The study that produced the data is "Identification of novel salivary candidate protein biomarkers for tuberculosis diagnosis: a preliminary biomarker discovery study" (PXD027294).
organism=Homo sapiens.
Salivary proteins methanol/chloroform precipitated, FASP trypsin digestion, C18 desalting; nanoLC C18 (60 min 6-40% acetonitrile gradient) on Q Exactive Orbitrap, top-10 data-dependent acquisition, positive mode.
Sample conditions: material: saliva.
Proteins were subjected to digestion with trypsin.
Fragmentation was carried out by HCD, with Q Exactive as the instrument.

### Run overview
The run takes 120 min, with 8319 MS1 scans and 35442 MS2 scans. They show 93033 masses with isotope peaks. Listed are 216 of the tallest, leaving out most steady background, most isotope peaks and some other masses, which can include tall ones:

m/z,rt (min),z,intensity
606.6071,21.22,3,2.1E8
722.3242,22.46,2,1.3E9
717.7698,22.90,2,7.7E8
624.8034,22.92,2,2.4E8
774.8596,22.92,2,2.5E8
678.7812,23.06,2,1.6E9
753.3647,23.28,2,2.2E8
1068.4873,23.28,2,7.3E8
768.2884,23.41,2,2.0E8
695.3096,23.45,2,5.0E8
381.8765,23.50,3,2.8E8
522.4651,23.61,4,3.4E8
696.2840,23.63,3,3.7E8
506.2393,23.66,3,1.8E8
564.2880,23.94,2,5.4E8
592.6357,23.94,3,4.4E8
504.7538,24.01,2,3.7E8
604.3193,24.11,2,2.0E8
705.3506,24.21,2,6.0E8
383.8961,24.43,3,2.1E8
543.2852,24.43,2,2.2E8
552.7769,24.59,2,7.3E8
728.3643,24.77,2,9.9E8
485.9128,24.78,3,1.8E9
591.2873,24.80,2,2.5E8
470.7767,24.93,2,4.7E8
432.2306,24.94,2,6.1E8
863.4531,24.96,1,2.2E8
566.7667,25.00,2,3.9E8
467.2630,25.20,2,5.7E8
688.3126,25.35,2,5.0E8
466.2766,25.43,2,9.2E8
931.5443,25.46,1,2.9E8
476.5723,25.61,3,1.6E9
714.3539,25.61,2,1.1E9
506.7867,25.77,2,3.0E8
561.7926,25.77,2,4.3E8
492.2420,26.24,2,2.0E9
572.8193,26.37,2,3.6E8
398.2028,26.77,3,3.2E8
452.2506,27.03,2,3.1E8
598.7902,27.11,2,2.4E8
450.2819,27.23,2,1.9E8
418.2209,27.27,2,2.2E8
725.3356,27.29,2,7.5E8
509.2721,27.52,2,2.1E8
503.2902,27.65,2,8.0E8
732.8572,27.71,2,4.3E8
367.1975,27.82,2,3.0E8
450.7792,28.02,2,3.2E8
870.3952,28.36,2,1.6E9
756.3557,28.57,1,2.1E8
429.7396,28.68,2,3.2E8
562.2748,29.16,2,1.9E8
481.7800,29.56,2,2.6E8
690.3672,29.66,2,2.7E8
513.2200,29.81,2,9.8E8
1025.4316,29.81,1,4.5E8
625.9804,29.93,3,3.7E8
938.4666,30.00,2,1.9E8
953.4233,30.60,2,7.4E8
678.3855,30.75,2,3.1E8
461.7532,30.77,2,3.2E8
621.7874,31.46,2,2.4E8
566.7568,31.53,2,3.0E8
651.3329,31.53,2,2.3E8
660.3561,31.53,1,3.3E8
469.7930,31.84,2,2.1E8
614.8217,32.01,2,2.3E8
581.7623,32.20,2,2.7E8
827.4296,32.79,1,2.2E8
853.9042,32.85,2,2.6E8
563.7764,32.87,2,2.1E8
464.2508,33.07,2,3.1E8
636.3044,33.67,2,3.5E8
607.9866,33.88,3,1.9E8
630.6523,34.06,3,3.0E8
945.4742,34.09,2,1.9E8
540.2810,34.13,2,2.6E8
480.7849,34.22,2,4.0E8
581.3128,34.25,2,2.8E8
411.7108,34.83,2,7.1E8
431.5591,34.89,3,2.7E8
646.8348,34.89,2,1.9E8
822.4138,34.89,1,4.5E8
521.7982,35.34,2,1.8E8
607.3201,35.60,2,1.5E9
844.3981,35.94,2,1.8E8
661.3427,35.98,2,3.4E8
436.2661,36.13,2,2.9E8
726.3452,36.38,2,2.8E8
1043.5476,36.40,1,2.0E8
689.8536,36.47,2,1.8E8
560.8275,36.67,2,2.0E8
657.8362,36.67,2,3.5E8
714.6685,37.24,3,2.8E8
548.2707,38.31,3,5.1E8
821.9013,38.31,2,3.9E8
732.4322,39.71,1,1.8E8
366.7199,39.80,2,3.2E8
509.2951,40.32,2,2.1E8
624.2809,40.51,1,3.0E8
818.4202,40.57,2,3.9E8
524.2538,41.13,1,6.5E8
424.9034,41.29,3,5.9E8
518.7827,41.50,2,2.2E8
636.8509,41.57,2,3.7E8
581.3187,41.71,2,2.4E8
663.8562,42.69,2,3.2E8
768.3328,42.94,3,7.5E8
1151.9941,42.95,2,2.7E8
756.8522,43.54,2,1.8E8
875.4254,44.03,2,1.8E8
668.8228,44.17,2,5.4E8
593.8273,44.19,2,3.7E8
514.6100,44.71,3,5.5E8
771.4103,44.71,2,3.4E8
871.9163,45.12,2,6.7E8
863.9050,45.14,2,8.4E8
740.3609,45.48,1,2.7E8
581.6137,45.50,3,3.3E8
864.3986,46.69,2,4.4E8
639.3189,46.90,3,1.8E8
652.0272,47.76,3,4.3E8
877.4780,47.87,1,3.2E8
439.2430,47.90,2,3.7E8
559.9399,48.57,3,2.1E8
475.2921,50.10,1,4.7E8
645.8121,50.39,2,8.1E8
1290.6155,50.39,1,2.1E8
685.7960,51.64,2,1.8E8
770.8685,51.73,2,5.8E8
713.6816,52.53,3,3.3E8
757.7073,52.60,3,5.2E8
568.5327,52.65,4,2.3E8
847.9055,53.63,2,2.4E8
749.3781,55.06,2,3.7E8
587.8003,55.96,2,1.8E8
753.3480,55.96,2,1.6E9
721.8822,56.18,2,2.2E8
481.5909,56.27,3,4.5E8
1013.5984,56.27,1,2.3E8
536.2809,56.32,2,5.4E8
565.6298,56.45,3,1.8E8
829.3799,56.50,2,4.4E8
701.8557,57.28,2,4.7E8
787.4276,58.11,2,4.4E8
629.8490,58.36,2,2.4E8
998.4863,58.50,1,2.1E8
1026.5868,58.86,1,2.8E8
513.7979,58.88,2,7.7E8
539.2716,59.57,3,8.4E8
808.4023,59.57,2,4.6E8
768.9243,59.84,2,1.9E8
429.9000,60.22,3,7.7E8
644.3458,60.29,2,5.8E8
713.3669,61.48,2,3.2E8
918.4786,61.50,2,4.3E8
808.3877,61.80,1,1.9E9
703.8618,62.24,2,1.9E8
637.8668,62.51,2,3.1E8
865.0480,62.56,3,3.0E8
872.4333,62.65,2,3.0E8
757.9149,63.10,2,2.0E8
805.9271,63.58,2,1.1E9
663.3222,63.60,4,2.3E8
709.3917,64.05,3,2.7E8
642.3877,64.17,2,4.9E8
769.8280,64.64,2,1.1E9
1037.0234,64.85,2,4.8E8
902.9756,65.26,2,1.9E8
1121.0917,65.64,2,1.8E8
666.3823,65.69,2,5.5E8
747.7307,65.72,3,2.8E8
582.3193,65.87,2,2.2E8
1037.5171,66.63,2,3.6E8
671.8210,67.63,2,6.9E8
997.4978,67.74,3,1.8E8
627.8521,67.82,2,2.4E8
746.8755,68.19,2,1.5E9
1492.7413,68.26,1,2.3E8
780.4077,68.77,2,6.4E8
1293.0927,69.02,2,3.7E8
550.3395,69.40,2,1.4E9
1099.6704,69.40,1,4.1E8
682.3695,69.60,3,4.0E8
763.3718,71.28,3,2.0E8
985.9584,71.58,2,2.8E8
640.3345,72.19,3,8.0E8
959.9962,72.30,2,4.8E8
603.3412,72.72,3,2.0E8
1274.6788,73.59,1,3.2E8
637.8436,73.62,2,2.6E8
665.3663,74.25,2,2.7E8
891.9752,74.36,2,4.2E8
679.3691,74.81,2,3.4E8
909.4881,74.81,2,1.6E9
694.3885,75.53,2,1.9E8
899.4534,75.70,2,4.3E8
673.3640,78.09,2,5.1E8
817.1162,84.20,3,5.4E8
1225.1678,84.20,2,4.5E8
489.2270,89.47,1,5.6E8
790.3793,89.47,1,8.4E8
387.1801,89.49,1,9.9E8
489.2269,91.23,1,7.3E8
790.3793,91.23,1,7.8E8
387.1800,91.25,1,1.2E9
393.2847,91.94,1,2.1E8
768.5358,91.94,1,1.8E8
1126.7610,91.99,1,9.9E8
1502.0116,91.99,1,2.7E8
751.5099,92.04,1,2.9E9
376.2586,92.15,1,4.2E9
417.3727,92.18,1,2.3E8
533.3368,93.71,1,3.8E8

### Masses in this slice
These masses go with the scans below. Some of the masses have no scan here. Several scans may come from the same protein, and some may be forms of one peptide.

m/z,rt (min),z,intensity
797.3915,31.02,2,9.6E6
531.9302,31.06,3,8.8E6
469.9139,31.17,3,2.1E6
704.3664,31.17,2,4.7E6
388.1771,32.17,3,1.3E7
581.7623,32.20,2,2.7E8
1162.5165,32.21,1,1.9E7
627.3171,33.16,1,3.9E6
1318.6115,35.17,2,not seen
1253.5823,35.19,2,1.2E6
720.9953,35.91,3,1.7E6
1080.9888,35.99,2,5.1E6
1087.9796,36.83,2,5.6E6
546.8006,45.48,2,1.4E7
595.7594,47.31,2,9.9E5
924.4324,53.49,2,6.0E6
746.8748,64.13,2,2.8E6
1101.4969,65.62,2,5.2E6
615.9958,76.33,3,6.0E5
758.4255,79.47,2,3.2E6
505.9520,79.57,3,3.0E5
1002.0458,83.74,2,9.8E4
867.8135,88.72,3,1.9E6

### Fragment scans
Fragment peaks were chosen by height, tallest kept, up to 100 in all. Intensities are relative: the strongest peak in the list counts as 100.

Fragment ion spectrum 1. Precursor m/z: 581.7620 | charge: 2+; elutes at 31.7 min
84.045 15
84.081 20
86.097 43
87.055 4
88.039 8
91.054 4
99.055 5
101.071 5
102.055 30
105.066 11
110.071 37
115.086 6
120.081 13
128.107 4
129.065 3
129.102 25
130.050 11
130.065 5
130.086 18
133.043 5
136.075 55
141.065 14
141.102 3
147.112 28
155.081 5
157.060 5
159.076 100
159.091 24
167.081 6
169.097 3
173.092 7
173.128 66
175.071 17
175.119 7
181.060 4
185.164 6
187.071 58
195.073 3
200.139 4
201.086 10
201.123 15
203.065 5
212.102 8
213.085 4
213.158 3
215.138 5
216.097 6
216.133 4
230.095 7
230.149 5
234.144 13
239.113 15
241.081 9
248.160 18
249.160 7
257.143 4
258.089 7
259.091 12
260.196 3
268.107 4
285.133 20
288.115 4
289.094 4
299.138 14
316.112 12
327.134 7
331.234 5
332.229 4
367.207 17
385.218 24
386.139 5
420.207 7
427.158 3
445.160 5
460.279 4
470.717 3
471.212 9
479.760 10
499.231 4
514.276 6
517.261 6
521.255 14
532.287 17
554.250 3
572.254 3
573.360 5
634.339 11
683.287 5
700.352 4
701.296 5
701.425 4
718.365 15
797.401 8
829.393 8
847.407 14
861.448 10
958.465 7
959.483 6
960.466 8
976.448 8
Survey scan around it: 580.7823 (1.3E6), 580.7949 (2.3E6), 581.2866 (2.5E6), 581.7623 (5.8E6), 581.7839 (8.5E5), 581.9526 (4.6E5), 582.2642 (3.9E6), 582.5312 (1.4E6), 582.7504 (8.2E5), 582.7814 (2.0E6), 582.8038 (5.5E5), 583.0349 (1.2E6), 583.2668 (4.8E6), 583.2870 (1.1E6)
Top hit: DAEEWFHTK
Est. probability: 99%
Could also be: none found
Assignments: 84.045 imm E-H2O; 84.081 imm K-NH3; 88.039 a1; 102.055 imm E; 110.071 imm H; 120.081 imm F; 129.102 y1-H2O; 130.086 y1-NH3; 147.112 y1; 159.076 a2; 159.091 imm W; 187.071 b2; 230.149 y2-H2O; 248.160 y2; 288.115 a3; 316.112 b3; 367.207 y3-H2O; 385.218 y3; 445.160 b4; 471.212 internal WFH; 514.276 y4-H2O; 532.287 y4; 700.352 y5-H2O; 718.365 y5; 829.393 y6-H2O; 847.407 y6; 976.448 y7
Probably mixed in: SIYYITGESK, 2+, precursor 580.80. Ions: 201.123 b2; 234.144 y2; 420.207 y4; 521.255 y5; 634.339 y6; 797.401 y7; 960.466 y8

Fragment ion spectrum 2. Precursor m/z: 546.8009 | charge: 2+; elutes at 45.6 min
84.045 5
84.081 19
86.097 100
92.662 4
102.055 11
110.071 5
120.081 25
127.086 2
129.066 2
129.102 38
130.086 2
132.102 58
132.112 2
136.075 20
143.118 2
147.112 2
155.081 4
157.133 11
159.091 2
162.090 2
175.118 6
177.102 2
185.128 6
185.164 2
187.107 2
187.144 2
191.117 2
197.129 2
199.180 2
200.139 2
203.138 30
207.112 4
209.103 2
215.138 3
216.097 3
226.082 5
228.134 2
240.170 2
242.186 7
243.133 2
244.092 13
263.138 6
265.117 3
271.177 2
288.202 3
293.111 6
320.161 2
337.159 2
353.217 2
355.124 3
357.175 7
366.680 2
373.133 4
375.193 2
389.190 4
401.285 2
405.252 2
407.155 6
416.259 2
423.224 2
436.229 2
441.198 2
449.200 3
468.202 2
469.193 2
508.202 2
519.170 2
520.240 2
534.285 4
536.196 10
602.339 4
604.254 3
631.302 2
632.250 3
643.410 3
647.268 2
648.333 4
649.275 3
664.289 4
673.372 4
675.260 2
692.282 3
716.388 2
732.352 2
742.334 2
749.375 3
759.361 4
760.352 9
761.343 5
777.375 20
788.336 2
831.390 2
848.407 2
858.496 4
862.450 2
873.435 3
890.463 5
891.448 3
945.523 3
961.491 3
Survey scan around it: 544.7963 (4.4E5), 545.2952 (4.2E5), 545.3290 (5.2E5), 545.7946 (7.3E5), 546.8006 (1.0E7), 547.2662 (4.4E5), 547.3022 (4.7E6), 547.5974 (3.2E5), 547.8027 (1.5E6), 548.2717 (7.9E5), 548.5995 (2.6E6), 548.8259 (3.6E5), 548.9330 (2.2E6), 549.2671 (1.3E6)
Top hit: LKYENELAL
Est. probability: 99%
Could also be: none found
Assignments: 84.045 imm E-H2O; 84.081 imm K-NH3; 86.097 imm L/I; 102.055 imm E; 132.102 y1; 136.075 imm Y; 185.128 y2-H2O; 203.138 y2; 215.138 internal EL-CO; 216.097 internal EN-CO; 226.082 internal EN-H2O; 242.186 b2; 243.133 internal EL; 244.092 internal EN; 265.117 internal YE-CO; 293.111 internal YE; 355.124 internal ENE-H2O; 357.175 internal NEL; 373.133 internal ENE; 389.190 b6++; 405.252 b3; 407.155 internal YEN; 534.285 b4; 536.196 internal YENE; 631.302 b5-NH3; 648.333 b5; 749.375 a6; 759.361 b6-H2O; 760.352 b6-NH3; 777.375 b6; 873.435 b7-NH3; 890.463 b7; 961.491 b8

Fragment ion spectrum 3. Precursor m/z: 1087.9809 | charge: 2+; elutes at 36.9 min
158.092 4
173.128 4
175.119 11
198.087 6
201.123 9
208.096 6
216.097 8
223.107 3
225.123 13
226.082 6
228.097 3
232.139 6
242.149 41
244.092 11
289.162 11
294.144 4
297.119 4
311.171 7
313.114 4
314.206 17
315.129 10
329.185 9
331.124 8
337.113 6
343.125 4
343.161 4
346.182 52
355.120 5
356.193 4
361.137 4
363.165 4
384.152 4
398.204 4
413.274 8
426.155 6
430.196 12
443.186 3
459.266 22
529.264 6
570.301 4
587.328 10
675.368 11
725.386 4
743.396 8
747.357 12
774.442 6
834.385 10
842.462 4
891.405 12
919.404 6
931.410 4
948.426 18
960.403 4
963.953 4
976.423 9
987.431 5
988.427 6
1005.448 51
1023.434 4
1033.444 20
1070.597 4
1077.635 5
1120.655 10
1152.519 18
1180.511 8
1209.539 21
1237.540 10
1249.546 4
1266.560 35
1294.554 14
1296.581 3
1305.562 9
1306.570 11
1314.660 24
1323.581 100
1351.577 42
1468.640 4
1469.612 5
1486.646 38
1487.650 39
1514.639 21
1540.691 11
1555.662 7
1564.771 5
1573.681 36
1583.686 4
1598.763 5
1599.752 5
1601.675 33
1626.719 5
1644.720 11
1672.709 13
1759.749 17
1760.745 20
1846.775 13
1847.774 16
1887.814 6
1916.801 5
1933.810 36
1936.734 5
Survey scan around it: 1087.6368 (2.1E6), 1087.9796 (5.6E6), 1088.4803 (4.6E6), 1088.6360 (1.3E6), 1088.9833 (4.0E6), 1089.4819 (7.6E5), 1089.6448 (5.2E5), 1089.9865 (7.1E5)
Top hit: not identified

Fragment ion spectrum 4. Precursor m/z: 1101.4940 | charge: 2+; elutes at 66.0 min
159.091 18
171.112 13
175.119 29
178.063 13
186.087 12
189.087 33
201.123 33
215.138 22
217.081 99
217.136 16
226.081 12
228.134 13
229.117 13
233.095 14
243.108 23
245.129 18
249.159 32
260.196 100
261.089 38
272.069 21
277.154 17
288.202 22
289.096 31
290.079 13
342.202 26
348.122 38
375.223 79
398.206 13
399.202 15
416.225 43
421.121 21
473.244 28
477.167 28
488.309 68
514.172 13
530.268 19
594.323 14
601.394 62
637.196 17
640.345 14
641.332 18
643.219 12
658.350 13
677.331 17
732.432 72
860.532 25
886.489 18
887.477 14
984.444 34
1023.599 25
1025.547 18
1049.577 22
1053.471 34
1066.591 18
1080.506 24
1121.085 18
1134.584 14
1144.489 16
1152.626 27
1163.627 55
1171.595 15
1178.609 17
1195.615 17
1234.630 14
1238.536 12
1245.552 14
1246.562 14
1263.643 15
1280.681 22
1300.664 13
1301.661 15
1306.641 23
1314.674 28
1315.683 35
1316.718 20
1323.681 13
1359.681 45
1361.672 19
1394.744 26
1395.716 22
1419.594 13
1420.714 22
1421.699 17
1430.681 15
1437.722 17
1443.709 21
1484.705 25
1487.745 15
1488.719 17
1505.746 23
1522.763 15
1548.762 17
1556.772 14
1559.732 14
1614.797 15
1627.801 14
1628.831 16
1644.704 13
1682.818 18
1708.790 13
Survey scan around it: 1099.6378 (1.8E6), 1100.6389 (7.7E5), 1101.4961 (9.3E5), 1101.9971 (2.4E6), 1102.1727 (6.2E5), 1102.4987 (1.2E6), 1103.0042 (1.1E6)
Top hit: unassigned

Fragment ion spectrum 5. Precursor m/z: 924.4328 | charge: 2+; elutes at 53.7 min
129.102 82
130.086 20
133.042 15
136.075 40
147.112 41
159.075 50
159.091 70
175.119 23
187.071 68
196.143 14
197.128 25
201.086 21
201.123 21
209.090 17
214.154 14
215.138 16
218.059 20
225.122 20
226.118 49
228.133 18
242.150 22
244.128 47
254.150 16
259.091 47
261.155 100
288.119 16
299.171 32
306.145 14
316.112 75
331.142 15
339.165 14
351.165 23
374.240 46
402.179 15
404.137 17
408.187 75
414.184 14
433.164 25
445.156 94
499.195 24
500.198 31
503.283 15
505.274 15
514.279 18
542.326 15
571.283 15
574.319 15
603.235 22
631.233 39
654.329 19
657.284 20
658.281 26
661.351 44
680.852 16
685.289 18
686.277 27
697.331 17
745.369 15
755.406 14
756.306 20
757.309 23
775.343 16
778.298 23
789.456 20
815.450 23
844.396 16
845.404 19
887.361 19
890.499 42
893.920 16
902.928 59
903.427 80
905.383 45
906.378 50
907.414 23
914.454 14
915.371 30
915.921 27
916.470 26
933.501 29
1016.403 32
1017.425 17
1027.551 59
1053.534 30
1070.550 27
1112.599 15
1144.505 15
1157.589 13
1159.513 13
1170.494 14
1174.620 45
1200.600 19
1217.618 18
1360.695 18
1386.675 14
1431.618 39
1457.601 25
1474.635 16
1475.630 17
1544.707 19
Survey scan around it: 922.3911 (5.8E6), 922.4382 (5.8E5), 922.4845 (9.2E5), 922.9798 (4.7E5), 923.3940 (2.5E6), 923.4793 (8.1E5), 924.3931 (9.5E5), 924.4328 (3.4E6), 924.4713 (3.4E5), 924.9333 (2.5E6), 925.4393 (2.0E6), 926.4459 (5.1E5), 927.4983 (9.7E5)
Compared with scan 1, the neutral mass is about 685.34 Da heavier. Recurring here: that scan's b2, b3, b4 and y1. Moved by the same mass: scan 1's y2 to 933.501 (y8 here), y3 to 1070.550 (y9 here), y4 to 1217.618 (y10 here).
Top hit: DAEEWFHTK(carb)SAELNK
Est. probability: 80%
Could also be: none found
Assignments: 129.102 y1-H2O; 130.086 y1-NH3; 147.112 y1; 159.075 a2; 159.091 imm W; 187.071 b2; 244.128 y2-NH3; 261.155 y2; 288.119 a3; 316.112 b3; 374.240 y3; 445.156 b4; 503.283 y4; 574.319 y5; 631.233 b5; 661.351 y6; 778.298 b6; 915.371 b7; 915.921 precursor-NH3++; 916.470 y8-NH3; 933.501 y8; 1016.403 b8; 1053.534 y9-NH3; 1070.550 y9; 1170.494 b9-NH3; 1200.600 y10-NH3; 1217.618 y10; 1386.675 y11-NH3; 1457.601 b12-NH3; 1474.635 b12; 1475.630 b12 isotope

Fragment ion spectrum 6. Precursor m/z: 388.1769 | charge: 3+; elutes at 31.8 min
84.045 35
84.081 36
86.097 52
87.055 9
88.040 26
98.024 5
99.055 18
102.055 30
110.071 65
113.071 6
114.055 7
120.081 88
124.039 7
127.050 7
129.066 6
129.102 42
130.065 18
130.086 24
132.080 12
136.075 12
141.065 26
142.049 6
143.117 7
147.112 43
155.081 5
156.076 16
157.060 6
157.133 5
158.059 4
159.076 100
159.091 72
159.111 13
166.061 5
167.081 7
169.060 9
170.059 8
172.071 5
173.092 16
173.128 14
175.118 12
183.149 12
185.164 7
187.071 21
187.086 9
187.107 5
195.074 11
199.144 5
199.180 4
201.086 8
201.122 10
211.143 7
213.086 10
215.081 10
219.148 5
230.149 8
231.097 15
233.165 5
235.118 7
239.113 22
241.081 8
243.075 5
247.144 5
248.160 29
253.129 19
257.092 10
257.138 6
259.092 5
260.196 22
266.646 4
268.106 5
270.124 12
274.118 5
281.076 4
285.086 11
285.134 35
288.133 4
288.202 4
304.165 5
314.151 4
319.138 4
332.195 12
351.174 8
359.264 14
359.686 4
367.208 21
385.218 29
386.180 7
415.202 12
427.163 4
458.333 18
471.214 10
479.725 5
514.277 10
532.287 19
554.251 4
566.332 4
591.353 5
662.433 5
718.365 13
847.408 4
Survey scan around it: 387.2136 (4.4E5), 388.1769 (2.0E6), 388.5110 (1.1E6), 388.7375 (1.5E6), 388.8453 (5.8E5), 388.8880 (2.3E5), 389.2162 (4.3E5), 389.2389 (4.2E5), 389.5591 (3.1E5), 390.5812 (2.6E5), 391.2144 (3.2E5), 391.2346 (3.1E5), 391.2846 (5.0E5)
The same neutral mass as scan 1, in a different charge state and at about the same time. Shared peaks include scan 1's b2, y1, y2, y3, y4, y5 and y6.
Top hit: DAEEWFHTK
Est. probability: 99%
Could also be: none found
Assignments: 84.045 imm E-H2O; 84.081 imm K-NH3; 88.040 a1; 102.055 imm E; 110.071 imm H; 120.081 imm F; 129.102 y1-H2O; 130.086 y1-NH3; 147.112 y1; 159.076 a2; 159.091 imm W; 169.060 b2-H2O; 173.092 internal AE-CO; 187.071 b2; 201.086 internal AE; 230.149 y2-H2O; 231.097 internal EE-CO; 239.113 internal HT; 241.081 internal EE-H2O; 248.160 y2; 257.138 internal FH-CO; 259.092 internal EE; 266.646 y4++; 285.134 internal FH; 351.174 y5-NH3++; 359.686 y5++; 367.208 y3-H2O; 385.218 y3; 386.180 internal FHT; 415.202 y6-H2O++; 471.214 internal WFH; 479.725 y7-H2O++; 514.277 y4-H2O; 532.287 y4; 718.365 y5; 847.408 y6

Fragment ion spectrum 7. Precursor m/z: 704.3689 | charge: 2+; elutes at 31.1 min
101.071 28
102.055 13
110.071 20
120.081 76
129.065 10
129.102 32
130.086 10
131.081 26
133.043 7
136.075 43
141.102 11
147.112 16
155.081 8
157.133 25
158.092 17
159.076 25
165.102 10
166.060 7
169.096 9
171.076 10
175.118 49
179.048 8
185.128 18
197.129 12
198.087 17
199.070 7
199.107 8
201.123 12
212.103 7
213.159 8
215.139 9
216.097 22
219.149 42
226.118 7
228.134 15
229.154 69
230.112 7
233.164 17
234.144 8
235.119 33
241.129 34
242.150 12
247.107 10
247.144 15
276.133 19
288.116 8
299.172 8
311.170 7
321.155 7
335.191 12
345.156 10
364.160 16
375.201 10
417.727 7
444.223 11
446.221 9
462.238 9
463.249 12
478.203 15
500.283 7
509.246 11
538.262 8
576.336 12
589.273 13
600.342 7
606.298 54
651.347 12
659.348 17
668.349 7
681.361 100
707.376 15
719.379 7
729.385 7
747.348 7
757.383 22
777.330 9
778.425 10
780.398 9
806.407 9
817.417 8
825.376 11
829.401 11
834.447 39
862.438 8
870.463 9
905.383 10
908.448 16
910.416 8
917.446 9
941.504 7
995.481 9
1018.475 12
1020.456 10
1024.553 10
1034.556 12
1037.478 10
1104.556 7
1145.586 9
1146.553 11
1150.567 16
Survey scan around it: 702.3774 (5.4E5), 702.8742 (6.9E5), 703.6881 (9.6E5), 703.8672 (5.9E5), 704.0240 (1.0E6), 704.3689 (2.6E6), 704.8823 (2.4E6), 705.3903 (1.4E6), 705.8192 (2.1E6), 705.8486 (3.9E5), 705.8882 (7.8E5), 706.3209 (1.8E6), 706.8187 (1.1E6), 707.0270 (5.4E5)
Top hit: TRLEQEIAT(fo)YR
Est. probability: 90%
Could also be: none found
Assignments: 101.071 imm Q; 102.055 imm E; 136.075 imm Y; 158.092 y1-NH3; 175.118 y1; 241.129 b2-NH3; 321.155 y2-NH3; 500.283 b4; 538.262 y4; 651.347 y5; 729.385 a6; 757.383 b6; 870.463 b7; 908.448 y7; 941.504 b8; 1020.456 y8-NH3; 1037.478 y8; 1150.567 y9

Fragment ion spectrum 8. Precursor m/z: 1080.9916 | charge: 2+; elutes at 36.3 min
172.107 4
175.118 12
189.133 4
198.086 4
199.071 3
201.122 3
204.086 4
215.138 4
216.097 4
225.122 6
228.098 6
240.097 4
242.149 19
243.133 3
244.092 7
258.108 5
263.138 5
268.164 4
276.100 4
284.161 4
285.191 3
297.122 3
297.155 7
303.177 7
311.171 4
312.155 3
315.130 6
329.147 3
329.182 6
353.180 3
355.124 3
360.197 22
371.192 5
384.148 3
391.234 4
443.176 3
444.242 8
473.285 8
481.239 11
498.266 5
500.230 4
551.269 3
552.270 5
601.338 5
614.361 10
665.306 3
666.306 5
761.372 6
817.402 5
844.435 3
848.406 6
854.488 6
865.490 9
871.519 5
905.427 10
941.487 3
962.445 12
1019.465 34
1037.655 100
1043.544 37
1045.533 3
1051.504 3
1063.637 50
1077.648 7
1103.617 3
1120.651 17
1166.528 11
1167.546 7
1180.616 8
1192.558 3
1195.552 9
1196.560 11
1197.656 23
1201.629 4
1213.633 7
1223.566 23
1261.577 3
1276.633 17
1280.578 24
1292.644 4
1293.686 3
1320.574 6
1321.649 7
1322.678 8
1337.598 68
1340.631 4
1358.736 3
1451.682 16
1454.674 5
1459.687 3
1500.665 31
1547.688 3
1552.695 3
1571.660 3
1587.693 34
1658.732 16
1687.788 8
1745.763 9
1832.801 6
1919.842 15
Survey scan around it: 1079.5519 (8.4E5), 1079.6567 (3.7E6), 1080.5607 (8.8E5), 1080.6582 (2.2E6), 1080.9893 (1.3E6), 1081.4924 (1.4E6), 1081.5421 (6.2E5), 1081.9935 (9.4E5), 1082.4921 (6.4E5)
Top hit: LQSSSASYGGGFGGGSC(cam)QLGGGR(me)
Est. probability: 85%
Could also be: none found
Assignments: 172.107 y1-NH3; 189.133 y1; 198.086 internal QS-H2O; 216.097 internal QS; 225.122 b2-NH3; 242.149 b2; 303.177 y3; 311.171 b3-H2O; 312.155 b3-NH3; 329.182 b3; 360.197 y4; 473.285 y5; 601.338 y6; 761.372 y7; 848.406 y8; 905.427 y9; 962.445 y10; 1019.465 y11; 1166.528 y12; 1223.566 y13; 1280.578 y14; 1320.574 y15-NH3; 1337.598 y15; 1500.665 y16; 1587.693 y17; 1658.732 y18; 1745.763 y19; 1832.801 y20; 1919.842 y21

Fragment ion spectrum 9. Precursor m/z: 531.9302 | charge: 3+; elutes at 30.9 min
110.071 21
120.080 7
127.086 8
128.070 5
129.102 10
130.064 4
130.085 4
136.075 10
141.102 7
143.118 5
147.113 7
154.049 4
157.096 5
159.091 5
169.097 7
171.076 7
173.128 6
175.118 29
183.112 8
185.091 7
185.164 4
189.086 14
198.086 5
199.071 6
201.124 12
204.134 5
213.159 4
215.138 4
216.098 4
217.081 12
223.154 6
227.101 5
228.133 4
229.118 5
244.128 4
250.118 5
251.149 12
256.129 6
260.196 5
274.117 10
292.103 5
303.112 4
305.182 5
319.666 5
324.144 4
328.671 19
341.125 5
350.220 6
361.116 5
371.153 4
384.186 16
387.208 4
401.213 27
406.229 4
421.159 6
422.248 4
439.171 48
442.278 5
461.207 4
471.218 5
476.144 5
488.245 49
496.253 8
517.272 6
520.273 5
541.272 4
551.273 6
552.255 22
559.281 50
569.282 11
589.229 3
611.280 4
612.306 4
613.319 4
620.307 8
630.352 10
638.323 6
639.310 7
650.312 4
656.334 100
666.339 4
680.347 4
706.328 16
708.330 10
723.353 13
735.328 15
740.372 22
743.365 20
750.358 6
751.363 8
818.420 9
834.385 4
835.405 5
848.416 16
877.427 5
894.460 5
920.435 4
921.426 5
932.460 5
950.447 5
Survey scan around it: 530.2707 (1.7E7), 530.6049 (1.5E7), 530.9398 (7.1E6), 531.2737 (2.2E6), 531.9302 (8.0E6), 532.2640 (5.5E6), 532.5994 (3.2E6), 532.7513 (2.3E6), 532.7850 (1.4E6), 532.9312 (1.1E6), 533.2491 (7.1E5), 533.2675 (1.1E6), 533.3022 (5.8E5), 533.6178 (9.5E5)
Top hit: DWHLK(carb)QSPASPER
Est. probability: 90%
Could also be: none found
Assignments: 110.071 imm H; 141.102 internal PA-CO; 157.096 internal SP-CO; 159.091 imm W; 169.097 internal PA; 175.118 y1; 185.091 internal SP; 198.086 internal QS-H2O; 216.098 internal QS; 223.154 internal HL-CO; 227.101 internal PE; 251.149 internal HL; 256.129 internal SPA; 274.117 a2; 319.666 y6-H2O++; 324.144 internal WH; 328.671 y6++; 384.186 y3-NH3; 401.213 y3; 421.159 b3-H2O; 422.248 internal HLK(carb); 439.171 b3; 471.218 y4-NH3; 488.245 y4; 541.272 y5-H2O; 552.255 b4; 559.281 y5; 638.323 y6-H2O; 639.310 y6-NH3; 656.334 y6; 706.328 b5-NH3; 723.353 b5; 743.365 y7; 834.385 b6-NH3; 920.435 b7-H2O; 921.426 b7-NH3

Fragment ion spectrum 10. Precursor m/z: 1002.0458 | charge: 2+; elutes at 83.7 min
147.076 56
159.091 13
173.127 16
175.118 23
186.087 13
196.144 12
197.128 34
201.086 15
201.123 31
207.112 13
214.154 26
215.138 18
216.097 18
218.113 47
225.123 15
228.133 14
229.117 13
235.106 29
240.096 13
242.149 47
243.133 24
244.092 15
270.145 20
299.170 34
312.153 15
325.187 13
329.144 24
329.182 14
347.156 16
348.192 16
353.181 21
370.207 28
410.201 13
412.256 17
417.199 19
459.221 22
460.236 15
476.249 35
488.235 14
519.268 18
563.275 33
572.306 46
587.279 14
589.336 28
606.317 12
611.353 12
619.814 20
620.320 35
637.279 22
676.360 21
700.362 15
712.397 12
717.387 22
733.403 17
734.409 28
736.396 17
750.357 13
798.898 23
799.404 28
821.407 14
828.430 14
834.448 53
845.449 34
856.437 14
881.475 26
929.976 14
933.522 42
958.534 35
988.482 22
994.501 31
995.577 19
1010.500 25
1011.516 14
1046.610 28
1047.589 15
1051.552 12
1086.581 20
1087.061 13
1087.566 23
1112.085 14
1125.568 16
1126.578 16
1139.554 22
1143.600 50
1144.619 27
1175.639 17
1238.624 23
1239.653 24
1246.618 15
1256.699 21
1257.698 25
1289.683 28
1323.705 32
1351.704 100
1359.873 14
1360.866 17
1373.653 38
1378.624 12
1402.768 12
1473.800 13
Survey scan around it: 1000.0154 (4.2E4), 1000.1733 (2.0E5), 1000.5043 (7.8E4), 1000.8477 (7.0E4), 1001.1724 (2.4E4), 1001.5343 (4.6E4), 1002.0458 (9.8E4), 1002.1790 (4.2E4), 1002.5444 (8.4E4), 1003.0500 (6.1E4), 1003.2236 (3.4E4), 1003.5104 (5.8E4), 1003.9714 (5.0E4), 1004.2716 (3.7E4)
Top hit: YALQLQQIQGLISSIEAQ
Est. probability: 99%
Could also be: none found
Assignments: 147.076 y1; 201.086 y2-NH3; 207.112 a2; 218.113 y2; 235.106 b2; 299.170 internal IQG; 329.144 y3-H2O; 347.156 y3; 348.192 b3; 370.207 internal QLQ; 412.256 internal IQGL; 417.199 internal SSIE; 459.221 b4-NH3; 460.236 y4; 476.249 b4; 572.306 b5-NH3; 589.336 b5; 700.362 b6-NH3; 717.387 b6; 828.430 b7-NH3; 845.449 b7; 958.534 b8; 1086.581 b9; 1126.578 b10-NH3; 1143.600 b10; 1239.653 b11-NH3; 1256.699 b11; 1257.698 b11 isotope

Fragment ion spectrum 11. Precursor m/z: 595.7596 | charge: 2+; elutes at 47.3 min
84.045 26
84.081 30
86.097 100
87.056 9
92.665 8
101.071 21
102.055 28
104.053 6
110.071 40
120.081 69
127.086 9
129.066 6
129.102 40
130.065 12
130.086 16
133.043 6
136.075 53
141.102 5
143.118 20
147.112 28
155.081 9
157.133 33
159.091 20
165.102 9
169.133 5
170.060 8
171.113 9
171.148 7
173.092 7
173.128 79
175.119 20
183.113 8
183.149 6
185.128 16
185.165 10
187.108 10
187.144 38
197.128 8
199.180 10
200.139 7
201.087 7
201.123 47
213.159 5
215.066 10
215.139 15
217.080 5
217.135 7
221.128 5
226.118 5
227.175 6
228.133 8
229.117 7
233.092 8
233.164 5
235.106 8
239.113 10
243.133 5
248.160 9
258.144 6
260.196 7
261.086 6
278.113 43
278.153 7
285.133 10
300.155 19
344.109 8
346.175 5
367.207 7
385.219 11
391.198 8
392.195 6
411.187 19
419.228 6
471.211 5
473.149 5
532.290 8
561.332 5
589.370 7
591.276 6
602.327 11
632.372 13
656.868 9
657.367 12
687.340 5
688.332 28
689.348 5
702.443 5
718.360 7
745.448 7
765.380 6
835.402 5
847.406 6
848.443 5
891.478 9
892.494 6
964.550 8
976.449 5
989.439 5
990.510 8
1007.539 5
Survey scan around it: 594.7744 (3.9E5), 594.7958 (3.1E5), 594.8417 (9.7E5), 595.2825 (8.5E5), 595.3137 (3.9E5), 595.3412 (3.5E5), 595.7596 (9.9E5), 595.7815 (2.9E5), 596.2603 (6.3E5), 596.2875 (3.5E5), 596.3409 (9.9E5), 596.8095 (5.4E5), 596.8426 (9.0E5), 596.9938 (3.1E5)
Against scan 1, this peptide measures about 28.00 Da heavier. Shared peaks include that scan's y1, y2, y3, y4, y5, y6 and y7. Moved by the same mass: scan 1's b2 to 215.066, b3 to 344.109, b4 to 473.149.
Top hit: (fo)-DAEEWFHTK
Est. probability: 55%
Could also be: none found
Assignments: 84.045 imm E-H2O; 84.081 imm K-NH3; 102.055 imm E; 110.071 imm H; 120.081 imm F; 129.102 y1-H2O; 130.086 y1-NH3; 147.112 y1; 159.091 imm W; 215.066 b2; 248.160 y2; 344.109 b3; 367.207 y3-H2O; 385.219 y3; 473.149 b4; 532.290 y4; 718.360 y5; 847.406 y6; 976.449 y7

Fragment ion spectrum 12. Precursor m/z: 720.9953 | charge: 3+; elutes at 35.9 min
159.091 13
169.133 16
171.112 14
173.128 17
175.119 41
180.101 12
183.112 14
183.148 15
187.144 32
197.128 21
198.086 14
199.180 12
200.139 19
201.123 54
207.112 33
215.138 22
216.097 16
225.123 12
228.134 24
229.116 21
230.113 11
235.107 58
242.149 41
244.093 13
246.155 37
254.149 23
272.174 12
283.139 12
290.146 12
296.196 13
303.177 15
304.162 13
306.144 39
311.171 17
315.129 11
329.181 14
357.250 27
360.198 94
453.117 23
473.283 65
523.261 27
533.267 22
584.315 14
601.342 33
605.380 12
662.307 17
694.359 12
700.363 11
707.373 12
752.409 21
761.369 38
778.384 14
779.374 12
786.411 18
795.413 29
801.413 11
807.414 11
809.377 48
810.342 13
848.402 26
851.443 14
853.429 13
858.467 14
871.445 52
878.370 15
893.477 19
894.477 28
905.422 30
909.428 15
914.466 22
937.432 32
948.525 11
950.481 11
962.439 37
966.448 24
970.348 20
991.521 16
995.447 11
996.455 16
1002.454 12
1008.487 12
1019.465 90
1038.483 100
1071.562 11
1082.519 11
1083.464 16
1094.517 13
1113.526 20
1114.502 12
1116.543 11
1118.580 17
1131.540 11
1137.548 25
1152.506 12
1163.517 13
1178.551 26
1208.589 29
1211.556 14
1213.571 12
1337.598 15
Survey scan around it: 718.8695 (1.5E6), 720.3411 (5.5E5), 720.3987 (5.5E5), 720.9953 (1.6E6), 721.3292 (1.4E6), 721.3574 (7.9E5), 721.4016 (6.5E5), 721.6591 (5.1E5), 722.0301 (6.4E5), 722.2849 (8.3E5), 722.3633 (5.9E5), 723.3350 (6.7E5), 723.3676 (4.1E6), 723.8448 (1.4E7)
Same neutral mass as scan 8, in a different charge state and at about the same time. Shared peaks include that scan's y5, y6, y7, y8, y9, y10, y11 and y15.
Top hit: LQSSSASYGGGFGGGSC(cam)QLGGGR(me)
Est. probability: 75%
Could also be: none found
Assignments: 225.123 b2-NH3; 228.134 internal LGG; 242.149 b2; 246.155 y2; 303.177 y3; 311.171 b3-H2O; 329.181 b3; 360.198 y4; 473.283 y5; 584.315 y6-NH3; 601.342 y6; 761.369 y7; 848.402 y8; 905.422 y9; 962.439 y10; 995.447 b11; 1019.465 y11; 1337.598 y15

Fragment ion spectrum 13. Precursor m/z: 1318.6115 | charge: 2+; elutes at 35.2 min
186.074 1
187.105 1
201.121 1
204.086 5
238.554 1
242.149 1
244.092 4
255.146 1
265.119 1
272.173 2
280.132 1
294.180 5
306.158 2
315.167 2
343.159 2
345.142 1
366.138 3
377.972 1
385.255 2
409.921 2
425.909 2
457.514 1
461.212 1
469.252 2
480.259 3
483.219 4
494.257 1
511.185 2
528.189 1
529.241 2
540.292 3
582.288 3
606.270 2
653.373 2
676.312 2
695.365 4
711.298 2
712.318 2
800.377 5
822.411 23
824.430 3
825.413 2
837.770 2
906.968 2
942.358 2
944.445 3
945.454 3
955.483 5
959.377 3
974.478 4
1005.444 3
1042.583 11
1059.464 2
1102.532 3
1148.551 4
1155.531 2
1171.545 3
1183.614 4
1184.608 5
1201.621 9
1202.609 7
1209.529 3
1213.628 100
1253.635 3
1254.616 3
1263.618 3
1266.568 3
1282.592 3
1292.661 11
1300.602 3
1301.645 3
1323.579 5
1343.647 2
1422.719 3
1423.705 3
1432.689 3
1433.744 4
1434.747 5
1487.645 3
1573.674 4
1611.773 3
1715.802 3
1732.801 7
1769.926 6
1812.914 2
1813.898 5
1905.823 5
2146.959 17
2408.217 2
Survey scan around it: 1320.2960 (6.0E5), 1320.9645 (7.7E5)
Top hit: MSLRLQSSSASYGGGFGGGSC(cam)QLGGGR selected as M+2
Est. probability: 90%
Could also be: none found
Assignments: 676.312 b13-NH3++; 944.445 b20++; 1005.444 y11; 1148.551 b11; 1209.529 y13; 1266.568 y14; 1323.579 y15; 1573.674 y17; 1611.773 b16-H2O; 1905.823 y21; 2146.959 y23

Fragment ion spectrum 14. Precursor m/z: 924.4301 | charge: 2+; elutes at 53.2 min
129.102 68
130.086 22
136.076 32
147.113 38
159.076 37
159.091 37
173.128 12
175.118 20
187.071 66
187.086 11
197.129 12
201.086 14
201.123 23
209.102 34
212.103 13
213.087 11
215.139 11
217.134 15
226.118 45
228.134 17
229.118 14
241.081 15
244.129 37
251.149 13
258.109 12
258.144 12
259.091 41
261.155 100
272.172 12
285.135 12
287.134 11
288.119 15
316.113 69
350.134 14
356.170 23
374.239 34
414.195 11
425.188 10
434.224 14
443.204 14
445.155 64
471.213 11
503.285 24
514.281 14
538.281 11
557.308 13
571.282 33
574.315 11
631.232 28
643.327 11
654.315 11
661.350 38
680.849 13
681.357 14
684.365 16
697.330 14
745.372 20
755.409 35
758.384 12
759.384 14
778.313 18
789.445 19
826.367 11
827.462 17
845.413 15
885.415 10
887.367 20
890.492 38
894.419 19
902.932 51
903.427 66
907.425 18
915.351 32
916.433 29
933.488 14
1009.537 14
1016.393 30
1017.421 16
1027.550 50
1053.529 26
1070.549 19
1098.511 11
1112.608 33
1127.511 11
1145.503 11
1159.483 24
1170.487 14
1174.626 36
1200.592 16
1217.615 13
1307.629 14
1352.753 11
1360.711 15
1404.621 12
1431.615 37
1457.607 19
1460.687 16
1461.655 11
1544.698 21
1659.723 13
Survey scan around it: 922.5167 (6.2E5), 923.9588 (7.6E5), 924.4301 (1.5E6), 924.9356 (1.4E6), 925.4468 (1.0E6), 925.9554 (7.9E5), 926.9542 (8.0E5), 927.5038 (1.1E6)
Top hit: unassigned

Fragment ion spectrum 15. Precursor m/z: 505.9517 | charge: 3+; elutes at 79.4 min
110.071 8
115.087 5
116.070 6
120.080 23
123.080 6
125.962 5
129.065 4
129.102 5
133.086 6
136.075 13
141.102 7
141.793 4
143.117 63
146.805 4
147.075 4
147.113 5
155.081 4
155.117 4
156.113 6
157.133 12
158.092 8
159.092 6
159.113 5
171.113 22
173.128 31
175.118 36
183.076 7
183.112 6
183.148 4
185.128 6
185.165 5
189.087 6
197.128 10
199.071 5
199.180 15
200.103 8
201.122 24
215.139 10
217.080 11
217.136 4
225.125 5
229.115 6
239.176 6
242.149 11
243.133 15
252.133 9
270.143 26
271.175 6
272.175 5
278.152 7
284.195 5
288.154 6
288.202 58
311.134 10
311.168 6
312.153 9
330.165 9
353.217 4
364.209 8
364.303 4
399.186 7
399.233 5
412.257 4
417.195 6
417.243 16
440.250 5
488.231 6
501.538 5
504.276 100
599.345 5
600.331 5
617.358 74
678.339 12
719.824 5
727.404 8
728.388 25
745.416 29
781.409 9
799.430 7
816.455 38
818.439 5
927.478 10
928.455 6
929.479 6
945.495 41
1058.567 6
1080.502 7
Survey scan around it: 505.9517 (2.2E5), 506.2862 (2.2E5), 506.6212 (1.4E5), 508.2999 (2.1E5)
Top hit: GLISSIEAQLSELR
Est. probability: 99%
Could also be: none found
Assignments: 143.117 a2; 158.092 y1-NH3; 171.113 b2; 173.128 internal IS-CO; 175.118 y1; 183.112 internal IS-H2O; 189.087 internal SE-CO; 199.071 internal SE-H2O; 200.103 internal AQ; 201.122 internal IS; 215.139 internal IE-CO; 217.080 internal SE; 242.149 internal QL; 243.133 internal IE; 270.143 internal ISS-H2O; 271.175 y2-NH3; 284.195 b3; 288.154 internal ISS; 288.202 y2; 312.153 internal SIE-H2O; 330.165 internal SIE; 353.217 b4-H2O; 364.209 y6-H2O++; 399.233 y3-H2O; 417.195 internal SSIE; 417.243 y3; 440.250 b5-H2O; 504.276 y4; 599.345 y5-H2O; 600.331 y5-NH3; 617.358 y5; 727.404 y6-H2O; 728.388 y6-NH3; 745.416 y6; 799.430 y7-NH3; 816.455 y7; 927.478 y8-H2O; 945.495 y8; 1058.567 y9

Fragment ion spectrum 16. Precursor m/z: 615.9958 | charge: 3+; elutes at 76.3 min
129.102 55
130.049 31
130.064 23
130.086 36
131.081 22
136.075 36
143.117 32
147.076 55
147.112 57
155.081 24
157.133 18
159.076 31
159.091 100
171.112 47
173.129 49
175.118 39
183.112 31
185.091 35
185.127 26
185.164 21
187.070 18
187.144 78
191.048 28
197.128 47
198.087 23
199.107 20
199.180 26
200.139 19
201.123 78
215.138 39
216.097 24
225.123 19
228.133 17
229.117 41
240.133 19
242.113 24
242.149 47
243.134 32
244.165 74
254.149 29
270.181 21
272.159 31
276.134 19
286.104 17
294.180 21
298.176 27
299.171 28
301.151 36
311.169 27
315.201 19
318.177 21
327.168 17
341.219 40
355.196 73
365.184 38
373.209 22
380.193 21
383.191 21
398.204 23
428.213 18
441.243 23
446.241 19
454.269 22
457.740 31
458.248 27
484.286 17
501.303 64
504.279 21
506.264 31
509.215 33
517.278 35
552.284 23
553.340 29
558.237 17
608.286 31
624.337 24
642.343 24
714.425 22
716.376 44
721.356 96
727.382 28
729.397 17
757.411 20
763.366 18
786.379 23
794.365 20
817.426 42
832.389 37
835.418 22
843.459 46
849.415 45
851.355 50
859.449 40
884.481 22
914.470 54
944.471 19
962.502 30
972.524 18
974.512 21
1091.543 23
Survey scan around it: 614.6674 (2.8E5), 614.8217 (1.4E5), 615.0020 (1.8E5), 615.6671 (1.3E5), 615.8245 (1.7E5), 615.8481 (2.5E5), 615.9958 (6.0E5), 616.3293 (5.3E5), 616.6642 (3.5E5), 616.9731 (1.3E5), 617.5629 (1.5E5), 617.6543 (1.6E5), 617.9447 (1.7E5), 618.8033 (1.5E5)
Top hit: TLQGLEIELQS(fo)QLSMK
Est. probability: 30%
Could also be: TIQGLEIELQS(fo)QLSMK (prob. 30%); TLQGLEIELQSQLS(fo)MK (prob. 10%)
Assignments under the best match: 129.102 y1-H2O; 130.086 y1-NH3; 147.112 y1; 187.144 a2; 197.128 b2-H2O; 215.138 b2; 299.171 internal LQG; 315.201 a3; 365.184 y3; 383.191 b4-NH3; 428.213 internal QGLE; 624.337 b6-H2O; 642.343 b6; 721.356 y6; 832.389 y7-NH3; 849.415 y7; 884.481 b8; 944.471 y8-H2O; 962.502 y8; 1091.543 y9

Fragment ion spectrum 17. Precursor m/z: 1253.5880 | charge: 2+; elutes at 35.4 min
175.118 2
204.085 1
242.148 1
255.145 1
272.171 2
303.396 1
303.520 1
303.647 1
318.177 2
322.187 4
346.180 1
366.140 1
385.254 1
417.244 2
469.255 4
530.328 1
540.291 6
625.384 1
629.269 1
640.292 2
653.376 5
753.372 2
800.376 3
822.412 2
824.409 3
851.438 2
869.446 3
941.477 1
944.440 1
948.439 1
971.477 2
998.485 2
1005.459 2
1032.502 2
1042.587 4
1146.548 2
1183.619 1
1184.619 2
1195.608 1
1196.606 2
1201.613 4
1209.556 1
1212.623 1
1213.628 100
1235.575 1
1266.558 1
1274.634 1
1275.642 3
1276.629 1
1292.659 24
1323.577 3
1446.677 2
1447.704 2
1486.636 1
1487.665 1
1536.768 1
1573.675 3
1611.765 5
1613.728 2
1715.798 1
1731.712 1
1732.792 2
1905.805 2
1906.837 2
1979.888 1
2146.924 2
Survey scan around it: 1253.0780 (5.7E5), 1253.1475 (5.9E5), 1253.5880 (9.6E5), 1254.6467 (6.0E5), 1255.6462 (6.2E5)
Top hit: SLRLQ(deam)SSSASYGGGFGGGSC(cam)QLGGGR selected as M+2
Est. probability: 60%
Could also be: SLRLQSSSASYGGGFGGGSC(cam)QLGGGR selected as M+3 (prob. 30%)
Either deamidation, or the instrument picked a heavier isotope.
Assignments under the best match: 175.118 y1; 346.180 y4; 948.439 y10; 1005.459 y11; 1209.556 y13; 1266.558 y14; 1323.577 y15; 1486.636 y16; 1573.675 y17; 1613.728 b17; 1731.712 y19; 1905.805 y21

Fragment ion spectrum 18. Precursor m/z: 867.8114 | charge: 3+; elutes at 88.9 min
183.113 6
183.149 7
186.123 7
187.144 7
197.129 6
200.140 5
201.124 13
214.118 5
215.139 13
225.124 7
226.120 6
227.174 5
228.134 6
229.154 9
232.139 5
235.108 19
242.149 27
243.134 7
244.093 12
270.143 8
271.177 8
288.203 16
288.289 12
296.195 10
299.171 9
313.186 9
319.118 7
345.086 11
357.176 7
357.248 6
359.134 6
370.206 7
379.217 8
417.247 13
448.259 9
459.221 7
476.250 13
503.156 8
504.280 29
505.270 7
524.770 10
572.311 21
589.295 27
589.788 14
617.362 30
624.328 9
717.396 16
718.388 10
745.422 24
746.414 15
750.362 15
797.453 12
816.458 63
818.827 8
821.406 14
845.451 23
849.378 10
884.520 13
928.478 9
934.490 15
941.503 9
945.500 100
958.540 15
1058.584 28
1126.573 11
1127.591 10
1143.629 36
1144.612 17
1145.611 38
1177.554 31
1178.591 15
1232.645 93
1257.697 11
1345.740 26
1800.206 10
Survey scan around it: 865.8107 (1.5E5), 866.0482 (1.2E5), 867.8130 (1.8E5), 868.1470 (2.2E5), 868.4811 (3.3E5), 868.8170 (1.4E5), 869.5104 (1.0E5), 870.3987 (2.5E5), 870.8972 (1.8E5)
Relative to scan 10, the neutral mass is about 598.34 Da heavier. Recurring here: that scan's b2, b4, b6, b7 and b8. Shifted by that mass: that scan's y1 to 745.422 (y6 here), y2 to 816.458 (y7 here), y3 to 945.500 (y8 here), y4 to 1058.584 (y9 here).
Top hit: YALQLQQIQGLISSIEAQLSELR
Est. probability: 99%
Could also be: none found
Assignments: 183.113 internal IS-H2O; 201.124 internal IS; 215.139 internal IE-CO; 225.124 internal IE-H2O; 227.174 internal LI; 235.108 b2; 242.149 internal LQ; 243.134 internal IE; 271.177 y2-NH3; 288.203 y2; 299.171 internal IQG; 313.186 internal ALQ; 370.206 internal QLQ; 417.247 y3; 459.221 b4-NH3; 476.250 b4; 504.280 y4; 572.311 b5-NH3; 617.362 y5; 717.396 b6; 745.422 y6; 816.458 y7; 845.451 b7; 928.478 y8-NH3; 941.503 b8-NH3; 945.500 y8; 958.540 b8; 1058.584 y9; 1126.573 b10-NH3; 1127.591 y10-H2O; 1143.629 b10; 1145.611 y10; 1232.645 y11; 1345.740 y12

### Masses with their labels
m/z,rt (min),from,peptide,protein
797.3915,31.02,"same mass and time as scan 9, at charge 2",DWHLK(carb)QSPASPER,"KRT13 (or a close relative), a contaminant"
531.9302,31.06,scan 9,DWHLK(carb)QSPASPER,"KRT13 (or a close relative), a contaminant"
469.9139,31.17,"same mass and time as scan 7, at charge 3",TRLEQEIAT(fo)YR,"KRT13 (or a close relative), a contaminant"
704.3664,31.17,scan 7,TRLEQEIAT(fo)YR,"KRT13 (or a close relative), a contaminant"
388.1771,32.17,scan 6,DAEEWFHTK,"KRT13 (or a close relative), a contaminant"
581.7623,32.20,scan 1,DAEEWFHTK,"KRT13 (or a close relative), a contaminant"
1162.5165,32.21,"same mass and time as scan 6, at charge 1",DAEEWFHTK,"KRT13 (or a close relative), a contaminant"
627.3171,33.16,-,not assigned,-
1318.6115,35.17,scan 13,MSLRLQSSSASYGGGFGGGSC(cam)QLGGGR selected as M+2,"KRT13 (or a close relative), a contaminant"
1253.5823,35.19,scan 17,SLRLQ(deam)SSSASYGGGFGGGSC(cam)QLGGGR selected as M+2 (uncertain),"KRT13 (or a close relative), a contaminant"
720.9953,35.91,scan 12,LQSSSASYGGGFGGGSC(cam)QLGGGR(me) (uncertain),"KRT13 (or a close relative), a contaminant, if the peptide is right"
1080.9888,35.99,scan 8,LQSSSASYGGGFGGGSC(cam)QLGGGR(me),"KRT13 (or a close relative), a contaminant"
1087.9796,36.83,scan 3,not assigned,-
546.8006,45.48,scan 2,LKYENELAL,"KRT13 (or a close relative), a contaminant"
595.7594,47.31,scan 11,(fo)-DAEEWFHTK (uncertain),"KRT13 (or a close relative), a contaminant, if the peptide is right"
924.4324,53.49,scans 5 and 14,DAEEWFHTK(carb)SAELNK (uncertain),"KRT13 (or a close relative), a contaminant, if the peptide is right"
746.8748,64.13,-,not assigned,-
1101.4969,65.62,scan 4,not assigned,-
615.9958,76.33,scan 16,TLQGLEIELQS(fo)QLSMK (only a guess),"KRT13 (or a close relative), a contaminant, if the peptide is right"
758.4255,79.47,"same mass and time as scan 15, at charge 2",GLISSIEAQLSELR,"KRT13 (or a close relative), a contaminant"
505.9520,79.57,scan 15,GLISSIEAQLSELR,"KRT13 (or a close relative), a contaminant"
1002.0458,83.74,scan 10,YALQLQQIQGLISSIEAQ,"KRT13 (or a close relative), a contaminant"
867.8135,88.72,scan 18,YALQLQQIQGLISSIEAQLSELR,"KRT13 (or a close relative), a contaminant"

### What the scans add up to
- Scans 1, 2, 6, 7, 8, 9, 10, 13, 15, 17 and 18: 10 peptides of Keratin, type I cytoskeletal 13 (KRT13, P13646), a common contaminant. These scans cover residues 1-27, 138-150, 192-200, 291-299, 356-378 and 396-406 of its 458 residues. 2 of the peptides could also come from a close relative. Scans 5, 11, 12 and 16 may belong here too.